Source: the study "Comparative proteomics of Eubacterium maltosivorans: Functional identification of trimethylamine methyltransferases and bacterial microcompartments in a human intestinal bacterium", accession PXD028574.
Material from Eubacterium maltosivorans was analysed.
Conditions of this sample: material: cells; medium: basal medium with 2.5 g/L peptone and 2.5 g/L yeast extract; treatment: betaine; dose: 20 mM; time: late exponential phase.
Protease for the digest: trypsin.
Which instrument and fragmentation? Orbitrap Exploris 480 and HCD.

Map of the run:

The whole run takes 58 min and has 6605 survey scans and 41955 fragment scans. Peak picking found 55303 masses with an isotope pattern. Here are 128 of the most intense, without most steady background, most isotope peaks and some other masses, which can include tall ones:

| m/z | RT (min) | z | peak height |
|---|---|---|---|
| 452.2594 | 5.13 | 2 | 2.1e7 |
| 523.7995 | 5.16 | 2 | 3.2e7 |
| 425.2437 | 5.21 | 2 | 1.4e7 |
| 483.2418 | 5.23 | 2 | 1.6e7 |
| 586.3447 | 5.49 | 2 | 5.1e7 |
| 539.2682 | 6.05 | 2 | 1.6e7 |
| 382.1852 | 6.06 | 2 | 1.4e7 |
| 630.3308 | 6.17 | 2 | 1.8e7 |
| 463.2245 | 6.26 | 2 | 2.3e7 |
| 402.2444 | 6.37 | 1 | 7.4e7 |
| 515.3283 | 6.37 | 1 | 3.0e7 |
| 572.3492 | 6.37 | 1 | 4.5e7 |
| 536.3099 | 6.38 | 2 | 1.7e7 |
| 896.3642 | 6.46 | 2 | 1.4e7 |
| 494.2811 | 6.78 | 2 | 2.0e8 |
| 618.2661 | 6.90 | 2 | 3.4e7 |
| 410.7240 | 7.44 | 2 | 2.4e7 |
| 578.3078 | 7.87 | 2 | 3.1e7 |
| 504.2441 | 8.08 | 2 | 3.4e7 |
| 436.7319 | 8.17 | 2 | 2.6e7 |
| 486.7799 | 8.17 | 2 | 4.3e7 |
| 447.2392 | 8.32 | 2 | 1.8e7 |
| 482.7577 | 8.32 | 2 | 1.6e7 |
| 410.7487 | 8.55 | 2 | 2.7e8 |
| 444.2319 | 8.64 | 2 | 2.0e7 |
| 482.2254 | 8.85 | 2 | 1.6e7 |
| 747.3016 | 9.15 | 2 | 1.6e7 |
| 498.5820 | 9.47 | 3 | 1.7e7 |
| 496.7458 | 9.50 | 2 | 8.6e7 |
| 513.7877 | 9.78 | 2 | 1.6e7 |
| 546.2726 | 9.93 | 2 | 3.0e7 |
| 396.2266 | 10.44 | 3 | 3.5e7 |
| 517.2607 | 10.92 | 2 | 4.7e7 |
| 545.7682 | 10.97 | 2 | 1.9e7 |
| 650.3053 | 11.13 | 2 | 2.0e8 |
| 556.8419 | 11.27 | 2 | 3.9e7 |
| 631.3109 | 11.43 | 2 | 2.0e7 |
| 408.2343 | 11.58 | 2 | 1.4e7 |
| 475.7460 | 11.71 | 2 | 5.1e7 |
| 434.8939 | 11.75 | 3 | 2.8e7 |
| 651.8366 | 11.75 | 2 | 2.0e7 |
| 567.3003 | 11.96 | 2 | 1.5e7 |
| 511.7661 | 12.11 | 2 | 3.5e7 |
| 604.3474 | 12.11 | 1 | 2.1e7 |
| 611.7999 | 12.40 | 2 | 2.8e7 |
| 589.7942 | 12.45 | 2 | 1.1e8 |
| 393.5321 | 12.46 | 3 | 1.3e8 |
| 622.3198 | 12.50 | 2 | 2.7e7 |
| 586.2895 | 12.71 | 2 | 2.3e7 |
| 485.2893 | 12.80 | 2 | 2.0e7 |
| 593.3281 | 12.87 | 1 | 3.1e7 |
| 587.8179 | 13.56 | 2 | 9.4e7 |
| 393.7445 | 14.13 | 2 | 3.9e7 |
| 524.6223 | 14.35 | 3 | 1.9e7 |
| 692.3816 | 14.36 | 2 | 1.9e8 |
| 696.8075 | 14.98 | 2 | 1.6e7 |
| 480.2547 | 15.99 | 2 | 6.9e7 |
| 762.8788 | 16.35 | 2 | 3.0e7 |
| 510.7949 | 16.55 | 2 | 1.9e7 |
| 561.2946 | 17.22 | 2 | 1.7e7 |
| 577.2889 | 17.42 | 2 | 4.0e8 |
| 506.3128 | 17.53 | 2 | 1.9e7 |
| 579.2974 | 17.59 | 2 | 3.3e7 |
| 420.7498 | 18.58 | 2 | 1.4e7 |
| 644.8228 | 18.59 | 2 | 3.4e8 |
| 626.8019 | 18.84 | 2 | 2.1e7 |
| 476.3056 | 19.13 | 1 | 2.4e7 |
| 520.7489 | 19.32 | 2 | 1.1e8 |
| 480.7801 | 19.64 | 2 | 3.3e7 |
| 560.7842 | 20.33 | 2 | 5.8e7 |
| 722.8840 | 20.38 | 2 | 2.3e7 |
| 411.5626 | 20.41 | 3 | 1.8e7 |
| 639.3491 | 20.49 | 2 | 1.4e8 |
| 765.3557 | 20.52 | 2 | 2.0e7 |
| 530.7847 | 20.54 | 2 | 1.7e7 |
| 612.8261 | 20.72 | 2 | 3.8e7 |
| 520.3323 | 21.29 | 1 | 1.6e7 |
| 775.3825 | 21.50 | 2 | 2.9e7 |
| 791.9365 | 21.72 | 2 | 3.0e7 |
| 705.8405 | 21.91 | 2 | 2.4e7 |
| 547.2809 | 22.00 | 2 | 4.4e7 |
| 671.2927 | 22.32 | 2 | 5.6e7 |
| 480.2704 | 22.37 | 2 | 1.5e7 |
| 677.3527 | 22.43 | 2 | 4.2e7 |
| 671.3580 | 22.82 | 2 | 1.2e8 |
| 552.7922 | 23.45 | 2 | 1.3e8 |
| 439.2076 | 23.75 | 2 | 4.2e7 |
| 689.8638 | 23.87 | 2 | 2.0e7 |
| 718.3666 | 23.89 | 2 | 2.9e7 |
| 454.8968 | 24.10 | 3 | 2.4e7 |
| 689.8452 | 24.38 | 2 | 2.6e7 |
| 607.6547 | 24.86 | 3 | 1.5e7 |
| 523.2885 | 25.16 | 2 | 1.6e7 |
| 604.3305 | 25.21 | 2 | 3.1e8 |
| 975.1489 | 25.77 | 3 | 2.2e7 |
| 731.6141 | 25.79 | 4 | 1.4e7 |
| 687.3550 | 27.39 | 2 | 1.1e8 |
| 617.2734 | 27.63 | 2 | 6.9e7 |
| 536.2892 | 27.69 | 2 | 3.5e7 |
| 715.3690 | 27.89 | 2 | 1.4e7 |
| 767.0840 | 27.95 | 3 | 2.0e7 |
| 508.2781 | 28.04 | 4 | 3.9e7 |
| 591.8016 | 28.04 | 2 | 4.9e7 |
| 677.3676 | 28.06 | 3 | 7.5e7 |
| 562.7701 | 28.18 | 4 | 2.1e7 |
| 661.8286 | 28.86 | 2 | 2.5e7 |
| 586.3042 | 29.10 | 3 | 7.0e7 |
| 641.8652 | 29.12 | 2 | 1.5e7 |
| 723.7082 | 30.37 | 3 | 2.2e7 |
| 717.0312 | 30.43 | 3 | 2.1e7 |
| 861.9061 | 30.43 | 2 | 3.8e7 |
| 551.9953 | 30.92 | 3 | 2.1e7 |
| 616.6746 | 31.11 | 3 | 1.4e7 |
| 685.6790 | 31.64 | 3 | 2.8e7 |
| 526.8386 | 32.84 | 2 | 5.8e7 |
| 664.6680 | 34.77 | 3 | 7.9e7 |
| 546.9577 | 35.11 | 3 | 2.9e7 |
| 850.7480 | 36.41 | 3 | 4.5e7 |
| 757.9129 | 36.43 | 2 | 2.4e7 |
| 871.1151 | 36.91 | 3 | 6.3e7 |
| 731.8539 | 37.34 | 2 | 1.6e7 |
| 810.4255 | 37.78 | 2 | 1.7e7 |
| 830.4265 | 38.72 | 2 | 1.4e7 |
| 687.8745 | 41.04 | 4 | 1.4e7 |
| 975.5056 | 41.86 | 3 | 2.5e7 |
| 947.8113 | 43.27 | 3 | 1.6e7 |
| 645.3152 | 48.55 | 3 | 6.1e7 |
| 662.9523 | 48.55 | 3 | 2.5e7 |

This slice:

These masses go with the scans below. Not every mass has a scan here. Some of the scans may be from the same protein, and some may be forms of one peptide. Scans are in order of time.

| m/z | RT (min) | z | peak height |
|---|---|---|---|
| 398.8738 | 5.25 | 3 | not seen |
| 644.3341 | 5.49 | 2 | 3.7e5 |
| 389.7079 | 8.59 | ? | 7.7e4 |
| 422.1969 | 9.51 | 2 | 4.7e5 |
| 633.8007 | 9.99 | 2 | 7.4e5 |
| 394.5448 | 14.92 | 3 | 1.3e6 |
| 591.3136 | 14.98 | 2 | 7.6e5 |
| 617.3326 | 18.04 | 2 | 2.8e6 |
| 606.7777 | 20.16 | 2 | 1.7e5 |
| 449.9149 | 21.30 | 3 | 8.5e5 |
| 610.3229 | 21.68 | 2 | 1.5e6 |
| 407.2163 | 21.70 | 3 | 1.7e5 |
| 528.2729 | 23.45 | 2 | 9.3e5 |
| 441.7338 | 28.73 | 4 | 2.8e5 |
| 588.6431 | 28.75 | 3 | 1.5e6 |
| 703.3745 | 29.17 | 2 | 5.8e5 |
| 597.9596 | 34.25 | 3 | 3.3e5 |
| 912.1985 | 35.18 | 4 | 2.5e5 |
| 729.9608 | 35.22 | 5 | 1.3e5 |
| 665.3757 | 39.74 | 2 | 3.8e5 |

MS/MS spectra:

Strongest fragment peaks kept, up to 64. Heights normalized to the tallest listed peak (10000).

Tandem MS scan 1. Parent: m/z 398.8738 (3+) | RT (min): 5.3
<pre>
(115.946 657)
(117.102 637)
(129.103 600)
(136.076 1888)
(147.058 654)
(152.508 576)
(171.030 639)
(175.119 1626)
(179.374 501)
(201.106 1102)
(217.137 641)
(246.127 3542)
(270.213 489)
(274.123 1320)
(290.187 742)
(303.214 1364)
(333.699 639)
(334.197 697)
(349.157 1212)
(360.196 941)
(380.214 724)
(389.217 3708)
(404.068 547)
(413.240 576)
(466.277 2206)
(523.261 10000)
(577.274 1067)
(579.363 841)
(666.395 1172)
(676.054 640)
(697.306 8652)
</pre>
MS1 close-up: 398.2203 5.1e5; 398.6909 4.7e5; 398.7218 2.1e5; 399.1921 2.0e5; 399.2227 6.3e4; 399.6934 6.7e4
Fragment matches: no ion series assigned
Proposed peptide: no reliable match

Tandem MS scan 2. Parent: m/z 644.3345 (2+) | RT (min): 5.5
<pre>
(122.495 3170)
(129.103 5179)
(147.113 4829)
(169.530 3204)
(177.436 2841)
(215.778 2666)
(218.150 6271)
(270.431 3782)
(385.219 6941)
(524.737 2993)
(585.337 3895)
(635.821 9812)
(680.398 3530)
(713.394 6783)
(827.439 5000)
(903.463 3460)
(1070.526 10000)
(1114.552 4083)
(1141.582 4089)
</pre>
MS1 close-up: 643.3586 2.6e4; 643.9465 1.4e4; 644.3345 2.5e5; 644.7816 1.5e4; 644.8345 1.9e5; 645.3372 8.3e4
Fragment matches: 147.113 [y1 +K] | 218.150 [y2 +A] | 903.463 [y8] | 385.219 [b3 +RID] | 585.337 [b5 +SI] | 713.394 [b6 +Q] | 827.439 [b7 +N] | 1070.526 [b9 +NE] | 129.103 [y1-H2O] | 1114.552 [y10-NH3] | 635.821 [prec-NH3 2+]
Proposed peptide: RIDSIQNNEAK, 99%

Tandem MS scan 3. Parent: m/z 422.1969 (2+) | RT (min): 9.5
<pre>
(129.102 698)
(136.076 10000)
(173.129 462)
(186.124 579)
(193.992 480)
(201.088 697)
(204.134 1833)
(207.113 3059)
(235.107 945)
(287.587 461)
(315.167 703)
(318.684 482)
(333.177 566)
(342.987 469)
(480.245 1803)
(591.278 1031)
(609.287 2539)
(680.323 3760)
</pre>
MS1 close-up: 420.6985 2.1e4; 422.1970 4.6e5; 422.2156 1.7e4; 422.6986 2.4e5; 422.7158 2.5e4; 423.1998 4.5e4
Fragment matches: 204.134 [y2 +GK] | 333.177 [y3 +E] | 480.245 [y4 +F] | 609.287 [y5 +E] | 680.323 [y6 +A] | 235.107 [b2 +YA] | 129.102 [y1-H2O] | 186.124 [y2-H2O] | 315.167 [y3-H2O] | 591.278 [y5-H2O] | 207.113 [a2] | 201.088 [internal-AE] | 136.076 [imm Y]
Proposed peptide: YAEFEGK, 99%

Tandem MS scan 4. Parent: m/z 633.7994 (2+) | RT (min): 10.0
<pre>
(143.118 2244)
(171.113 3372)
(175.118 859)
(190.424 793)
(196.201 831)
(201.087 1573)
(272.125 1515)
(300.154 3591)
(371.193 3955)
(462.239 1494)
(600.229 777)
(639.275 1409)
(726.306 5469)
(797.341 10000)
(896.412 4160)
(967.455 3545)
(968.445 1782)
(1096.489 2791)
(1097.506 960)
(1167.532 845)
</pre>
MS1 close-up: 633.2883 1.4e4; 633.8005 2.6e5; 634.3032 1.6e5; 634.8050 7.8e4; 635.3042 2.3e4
Fragment matches: 175.118 [y1 +R] | 639.275 [y5] | 726.306 [y6 +S] | 797.341 [y7 +A] | 896.412 [y8 +V] | 967.455 [y9 +A] | 1096.489 [y10 +E] | 1167.532 [y11 +A] | 171.113 [b2 +VA] | 300.154 [b3 +E] | 371.193 [b4 +A] | 143.118 [a2] | 201.087 [internal-AE] | 272.125 [internal-AEA]
Proposed peptide: VAEAVASGEYDR, 99%

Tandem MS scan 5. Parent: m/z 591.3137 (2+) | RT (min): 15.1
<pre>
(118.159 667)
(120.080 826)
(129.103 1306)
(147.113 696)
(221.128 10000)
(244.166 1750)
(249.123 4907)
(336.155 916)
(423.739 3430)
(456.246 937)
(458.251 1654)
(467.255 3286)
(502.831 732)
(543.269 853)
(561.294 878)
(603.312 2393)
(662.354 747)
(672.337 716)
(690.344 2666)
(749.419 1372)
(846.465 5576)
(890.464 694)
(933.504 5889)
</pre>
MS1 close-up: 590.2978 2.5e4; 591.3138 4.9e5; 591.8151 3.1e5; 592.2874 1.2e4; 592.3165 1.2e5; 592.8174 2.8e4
Fragment matches: 147.113 [y1 +K] | 244.166 [y2 +P] | 749.419 [y6] | 846.465 [y7 +P] | 423.739 [y7 2+] | 933.504 [y8 +S] | 467.255 [y8 2+] | 249.123 [b2 +TF] | 336.155 [b3 +S] | 129.103 [y1-H2O] | 458.251 [y8-H2O 2+] | 221.128 [a2] | 456.246 [internal-PTEK] | 603.312 [internal-PTEKF] | 120.080 [imm F]
Proposed peptide: TFSPTEKFPK, 99%

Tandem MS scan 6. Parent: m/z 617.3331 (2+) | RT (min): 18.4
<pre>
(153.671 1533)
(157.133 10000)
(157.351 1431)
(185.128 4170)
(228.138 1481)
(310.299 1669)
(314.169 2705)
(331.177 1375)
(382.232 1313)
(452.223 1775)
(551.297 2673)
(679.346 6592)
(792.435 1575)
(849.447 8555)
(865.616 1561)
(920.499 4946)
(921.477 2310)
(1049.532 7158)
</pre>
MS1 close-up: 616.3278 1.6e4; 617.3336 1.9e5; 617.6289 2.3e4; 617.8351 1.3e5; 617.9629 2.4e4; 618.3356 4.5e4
Fragment matches: 452.223 [y3 +YNR] | 551.297 [y4 +V] | 679.346 [y5 +Q] | 792.435 [y6 +I] | 849.447 [y7 +G] | 920.499 [y8 +A] | 1049.532 [y9 +E] | 185.128 [b2 +AI] | 314.169 [b3 +E] | 157.133 [a2]
Proposed peptide: AIEAGIQVYNR, 99%

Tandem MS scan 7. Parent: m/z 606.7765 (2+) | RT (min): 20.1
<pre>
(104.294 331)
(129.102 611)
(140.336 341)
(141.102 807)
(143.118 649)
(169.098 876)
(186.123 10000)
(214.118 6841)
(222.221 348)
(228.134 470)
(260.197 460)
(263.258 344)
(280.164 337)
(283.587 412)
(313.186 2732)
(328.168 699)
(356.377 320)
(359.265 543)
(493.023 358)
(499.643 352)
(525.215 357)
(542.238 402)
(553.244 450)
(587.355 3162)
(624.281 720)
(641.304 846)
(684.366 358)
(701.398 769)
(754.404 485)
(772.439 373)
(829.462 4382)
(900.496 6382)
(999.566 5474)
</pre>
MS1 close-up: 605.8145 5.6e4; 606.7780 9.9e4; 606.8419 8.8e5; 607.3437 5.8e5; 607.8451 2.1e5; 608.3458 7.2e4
Fragment matches: no ion series assigned
Proposed peptide: no confident match
Seems to contain ions of: NVVAGANPMVLK/2 at m/z 606.84, with 214.118 [b2] | 260.197 [y2] | 313.186 [b3] | 359.265 [y3] | 587.355 [y5] | 701.398 [y6] | 772.439 [y7] | 829.462 [y8] | 900.496 [y9] | 999.566 [y10]

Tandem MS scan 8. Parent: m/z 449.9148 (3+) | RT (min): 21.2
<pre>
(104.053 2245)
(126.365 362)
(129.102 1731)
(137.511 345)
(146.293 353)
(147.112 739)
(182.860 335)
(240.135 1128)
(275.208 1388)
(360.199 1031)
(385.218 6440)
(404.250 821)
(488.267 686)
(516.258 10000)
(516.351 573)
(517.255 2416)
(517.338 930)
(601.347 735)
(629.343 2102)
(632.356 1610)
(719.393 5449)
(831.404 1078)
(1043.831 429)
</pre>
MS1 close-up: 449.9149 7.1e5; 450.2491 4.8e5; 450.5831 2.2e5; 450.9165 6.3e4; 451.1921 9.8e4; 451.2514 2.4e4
Fragment matches: 147.112 [y1 +K] | 275.208 [y2 +K] | 404.250 [y3 +E] | 517.338 [y4 +I] | 632.356 [y5 +D] | 719.393 [y6 +S] | 360.199 [y6 2+] | 385.218 [b3 +RID] | 516.258 [b4 +M] | 629.343 [b5 +I] | 831.404 [b7 +SD] | 129.102 [y1-H2O] | 488.267 [a4] | 601.347 [a5] | 104.053 [imm M]
Proposed peptide: RIDMISDIEKK, 99%

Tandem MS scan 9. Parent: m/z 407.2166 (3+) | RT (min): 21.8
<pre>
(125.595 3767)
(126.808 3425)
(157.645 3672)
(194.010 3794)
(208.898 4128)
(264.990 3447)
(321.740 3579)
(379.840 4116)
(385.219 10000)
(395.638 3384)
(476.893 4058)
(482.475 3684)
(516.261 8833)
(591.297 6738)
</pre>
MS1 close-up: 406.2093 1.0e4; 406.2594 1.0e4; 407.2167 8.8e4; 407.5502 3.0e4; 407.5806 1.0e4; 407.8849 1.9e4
Against scan 8, this peptide measures about 128.09 Da lighter. The peaks in common include that scan's b3 and b4. Moved by the same mass: that scan's y6 to 591.297 (y5 here).
Fragment matches: 591.297 [y5] | 385.219 [b3 +RID] | 516.261 [b4 +M]
Proposed peptide: RIDMISDIEK, 90%

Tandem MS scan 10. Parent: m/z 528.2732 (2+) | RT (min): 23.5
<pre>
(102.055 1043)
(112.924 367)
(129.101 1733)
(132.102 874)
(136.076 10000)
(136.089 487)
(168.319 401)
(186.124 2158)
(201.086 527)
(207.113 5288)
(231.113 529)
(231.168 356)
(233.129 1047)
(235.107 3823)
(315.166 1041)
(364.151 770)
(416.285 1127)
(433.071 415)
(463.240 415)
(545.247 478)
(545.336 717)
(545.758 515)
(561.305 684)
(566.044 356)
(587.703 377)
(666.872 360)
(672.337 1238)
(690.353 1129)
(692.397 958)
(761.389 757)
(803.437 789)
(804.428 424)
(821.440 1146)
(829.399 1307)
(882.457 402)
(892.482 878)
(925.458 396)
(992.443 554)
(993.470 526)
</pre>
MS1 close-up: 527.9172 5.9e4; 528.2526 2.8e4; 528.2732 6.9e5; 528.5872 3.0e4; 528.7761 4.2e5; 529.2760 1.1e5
Relative to scan 3, the neutral mass is about 212.15 Da heavier. Recurring here: scan 3's b2. Moved by the same mass: that scan's y2 to 416.285 (y4 here), y3 to 545.336 (y5 here), y4 to 692.397 (y6 here), y5 to 821.440 (y7 here), y6 to 892.482 (y8 here).
Fragment matches: 132.102 [y1 +L] | 231.168 [y2 +V] | 416.285 [y4 +GK] | 545.336 [y5 +E] | 692.397 [y6 +F] | 821.440 [y7 +E] | 892.482 [y8 +A] | 235.107 [b2 +YA] | 364.151 [b3 +E] | 803.437 [y7-H2O] | 804.428 [y7-NH3] | 207.113 [a2] | 186.124 [internal-GK] | 201.086 [internal-AE] | 315.166 [internal-EGK] | 102.055 [imm E] | 136.076 [imm Y]
Proposed peptide: YAEFEGKVL, 99%

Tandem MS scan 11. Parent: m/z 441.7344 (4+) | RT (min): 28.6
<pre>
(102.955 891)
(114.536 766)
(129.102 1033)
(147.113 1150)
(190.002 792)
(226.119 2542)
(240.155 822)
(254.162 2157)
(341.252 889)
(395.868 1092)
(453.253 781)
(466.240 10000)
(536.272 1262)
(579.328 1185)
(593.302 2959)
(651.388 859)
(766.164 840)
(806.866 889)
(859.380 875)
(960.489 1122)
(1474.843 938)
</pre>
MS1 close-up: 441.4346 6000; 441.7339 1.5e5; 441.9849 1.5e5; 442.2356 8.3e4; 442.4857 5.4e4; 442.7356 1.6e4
Fragment matches: 147.113 [y1 +K] | 960.489 [y7] | 593.302 [y9 2+ +PQ] | 395.868 [y9 3+] | 254.162 [b2 +RP] | 466.240 [b4 +PD] | 579.328 [b5 +L] | 129.102 [y1-H2O] | 536.272 [y8-NH3 2+] | 226.119 [internal-PQ]
Proposed peptide: RPPDLPQYMKDYIK, 90%

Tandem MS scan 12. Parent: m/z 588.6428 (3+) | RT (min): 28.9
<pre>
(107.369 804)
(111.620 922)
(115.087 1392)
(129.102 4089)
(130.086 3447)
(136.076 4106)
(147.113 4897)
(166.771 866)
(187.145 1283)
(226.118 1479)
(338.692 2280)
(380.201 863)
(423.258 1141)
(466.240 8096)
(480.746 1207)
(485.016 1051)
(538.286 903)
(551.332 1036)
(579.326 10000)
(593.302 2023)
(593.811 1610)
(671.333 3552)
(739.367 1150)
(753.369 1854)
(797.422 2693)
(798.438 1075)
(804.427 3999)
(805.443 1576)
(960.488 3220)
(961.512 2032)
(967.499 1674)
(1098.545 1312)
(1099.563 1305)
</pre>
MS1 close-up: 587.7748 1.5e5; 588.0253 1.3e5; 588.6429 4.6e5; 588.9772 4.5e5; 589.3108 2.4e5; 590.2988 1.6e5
The same neutral mass as scan 11, in a different charge state and at about the same time. Shared peaks include that scan's b4, b5, y1, y7 and y9 2+.
Fragment matches: 147.113 [y1 +K] | 423.258 [y3 +YI] | 538.286 [y4 +D] | 797.422 [y6 +MK] | 960.488 [y7 +Y] | 480.746 [y7 2+] | 593.302 [y9 2+ +PQ] | 466.240 [b4] | 579.326 [b5 +L] | 338.692 [b6 2+ +P] | 804.427 [b7 +Q] | 967.499 [b8 +Y] | 1098.545 [b9 +M] | 671.333 [b11 2+ +KD] | 129.102 [y1-H2O] | 130.086 [y1-NH3] | 551.332 [a5] | 226.118 [internal-PQ] | 136.076 [imm Y]
Proposed peptide: RPPDLPQYMKDYIK, 99%

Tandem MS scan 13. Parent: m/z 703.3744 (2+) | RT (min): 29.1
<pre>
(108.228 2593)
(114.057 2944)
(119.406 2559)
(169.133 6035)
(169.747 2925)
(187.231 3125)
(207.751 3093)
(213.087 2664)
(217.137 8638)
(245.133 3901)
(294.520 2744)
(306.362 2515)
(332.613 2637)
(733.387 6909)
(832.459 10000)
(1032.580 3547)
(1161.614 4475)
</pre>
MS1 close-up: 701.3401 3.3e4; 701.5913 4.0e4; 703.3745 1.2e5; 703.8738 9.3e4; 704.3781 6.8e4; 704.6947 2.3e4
Fragment matches: 733.387 [y6] | 832.459 [y7 +V] | 1032.580 [y9 +TV] | 1161.614 [y10 +E] | 245.133 [b2 +LM] | 217.137 [a2]
Proposed peptide: LMETVVAC(pam)DIIK, 35% or anything else, 65%

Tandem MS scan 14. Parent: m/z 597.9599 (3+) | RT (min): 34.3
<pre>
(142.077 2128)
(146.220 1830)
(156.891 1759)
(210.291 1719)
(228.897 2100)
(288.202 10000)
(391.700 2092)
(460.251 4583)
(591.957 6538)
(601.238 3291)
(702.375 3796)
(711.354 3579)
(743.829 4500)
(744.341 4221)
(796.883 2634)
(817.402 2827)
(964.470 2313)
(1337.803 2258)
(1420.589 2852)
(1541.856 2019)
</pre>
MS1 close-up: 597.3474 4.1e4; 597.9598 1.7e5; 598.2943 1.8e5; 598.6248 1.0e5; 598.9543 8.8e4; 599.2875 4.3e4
Fragment matches: no ion series assigned
Proposed peptide: unassigned

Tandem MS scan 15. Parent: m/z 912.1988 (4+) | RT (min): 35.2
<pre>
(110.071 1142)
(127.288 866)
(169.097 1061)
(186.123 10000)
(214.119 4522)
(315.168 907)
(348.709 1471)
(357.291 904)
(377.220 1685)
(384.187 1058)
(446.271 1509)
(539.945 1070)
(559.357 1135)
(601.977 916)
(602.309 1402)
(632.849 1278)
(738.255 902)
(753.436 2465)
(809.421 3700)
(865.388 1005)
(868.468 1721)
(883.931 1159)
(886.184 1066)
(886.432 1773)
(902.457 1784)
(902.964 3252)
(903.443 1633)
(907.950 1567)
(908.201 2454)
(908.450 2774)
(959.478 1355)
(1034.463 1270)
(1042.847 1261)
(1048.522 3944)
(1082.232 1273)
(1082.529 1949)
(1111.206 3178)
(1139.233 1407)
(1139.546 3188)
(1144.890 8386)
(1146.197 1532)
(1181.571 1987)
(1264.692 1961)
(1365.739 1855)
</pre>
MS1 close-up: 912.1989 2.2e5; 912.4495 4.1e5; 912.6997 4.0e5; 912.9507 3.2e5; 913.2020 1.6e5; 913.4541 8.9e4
Fragment matches: 446.271 [y4] | 559.357 [y5 +I] | 348.709 [y6 2+ +H] | 753.436 [y7 +G] | 377.220 [y7 2+] | 868.468 [y8 +D] | 1264.692 [y12] | 632.849 [y12 2+] | 1365.739 [y13 +T] | 809.421 [y15 2+ +HD] | 539.945 [y15 3+] | 902.457 [y16 2+ +W] | 601.977 [y16 3+] | 959.478 [y26 3+] | 1048.522 [y29 3+ +PGI] | 1111.206 [y31 3+ +ST] | 1144.890 [y32 3+ +T] | 214.119 [b2 +NV] | 315.168 [b3 +T] | 865.388 [b17 2+] | 384.187 [b4-H2O] | 1139.546 [b11-NH3] | 186.123 [a2] | 907.950 [prec-NH3 4+] | 110.071 [imm H] | 602.309 [y16 3+ 13C] | 902.964 [y16 2+ 13C] | 908.201 [prec-NH3 4+ 13C] | 908.450 [prec-NH3 4+ 13C2]
Proposed peptide: NVTSTPGIRDDMENAGAIWHDTPSIVDGHIISAR, 90%

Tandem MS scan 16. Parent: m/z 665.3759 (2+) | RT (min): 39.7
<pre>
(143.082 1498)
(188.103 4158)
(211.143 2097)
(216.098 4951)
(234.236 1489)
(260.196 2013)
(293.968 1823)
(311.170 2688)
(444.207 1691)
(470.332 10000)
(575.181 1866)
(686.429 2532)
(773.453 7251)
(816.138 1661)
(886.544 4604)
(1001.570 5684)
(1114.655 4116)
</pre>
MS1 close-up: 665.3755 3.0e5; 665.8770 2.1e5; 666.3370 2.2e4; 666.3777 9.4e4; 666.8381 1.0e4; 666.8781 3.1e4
Fragment matches: 260.196 [y2 +LK] | 470.332 [y4 +PL] | 686.429 [y6 +CI] | 773.453 [y7 +S] | 886.544 [y8 +L] | 1001.570 [y9 +D] | 1114.655 [y10 +L] | 216.098 [b2 +NT] | 444.207 [b4 +LD] | 311.170 [b3-H2O] | 188.103 [a2] | 211.143 [internal-IP]
Proposed peptide: NTLDLSCIPLLK, 99%

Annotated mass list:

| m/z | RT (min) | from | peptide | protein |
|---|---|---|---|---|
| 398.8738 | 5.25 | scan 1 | unassigned | - |
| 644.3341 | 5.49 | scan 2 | RIDSIQNNEAK | sn-glycerol-1-phosphate dehydrogenase (A0A4P9C3M4) |
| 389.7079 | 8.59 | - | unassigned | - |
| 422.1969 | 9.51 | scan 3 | YAEFEGK | aroF |
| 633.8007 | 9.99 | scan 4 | VAEAVASGEYDR | rpiB |
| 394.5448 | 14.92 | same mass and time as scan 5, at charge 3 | TFSPTEKFPK | efp |
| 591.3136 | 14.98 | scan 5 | TFSPTEKFPK | efp |
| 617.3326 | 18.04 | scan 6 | AIEAGIQVYNR | Carbon monoxide dehydrogenase (A0A4P9CCA5) |
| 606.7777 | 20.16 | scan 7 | unassigned | - |
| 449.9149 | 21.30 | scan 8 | RIDMISDIEKK | rpiB |
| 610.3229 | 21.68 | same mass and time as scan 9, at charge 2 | RIDMISDIEK | rpiB |
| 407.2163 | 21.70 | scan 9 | RIDMISDIEK | rpiB |
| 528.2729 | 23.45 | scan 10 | YAEFEGKVL | aroF |
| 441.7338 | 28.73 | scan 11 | RPPDLPQYMKDYIK | Type 1 glutamine amidotransferase (A0A4P9C8I1) |
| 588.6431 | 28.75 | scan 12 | RPPDLPQYMKDYIK | Type 1 glutamine amidotransferase (A0A4P9C8I1) |
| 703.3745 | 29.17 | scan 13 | LMETVVAC(pam)DIIK (only a guess) | Carbon monoxide dehydrogenase (A0A4P9CCA5), if the peptide is right |
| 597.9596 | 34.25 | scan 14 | unassigned | - |
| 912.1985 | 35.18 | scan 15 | NVTSTPGIRDDMENAGAIWHDTPSIVDGHIISAR | Type 1 glutamine amidotransferase (A0A4P9C8I1) |
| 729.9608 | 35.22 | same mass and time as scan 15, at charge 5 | NVTSTPGIRDDMENAGAIWHDTPSIVDGHIISAR | Type 1 glutamine amidotransferase (A0A4P9C8I1) |
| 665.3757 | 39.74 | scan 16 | NTLDLSCIPLLK | aroF |

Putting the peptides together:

- Scans 3, 10 and 16: 3 peptides of 3-deoxy-7-phosphoheptulonate synthase (aroF, A0A4P9C9W5). These scans cover residues 247-258 and 328-336 of its 336 residues.
- Scans 4, 8 and 9: 3 peptides of Ribose 5-phosphate isomerase B (rpiB, A0A4P9C8J3). These scans cover residues 49-60 and 136-146 of its 149 residues.
- Scans 11, 12 and 15: 2 peptides of Type 1 glutamine amidotransferase (CPZ25_011030, A0A4P9C8I1). These scans cover residues 120-167 of its 171 residues.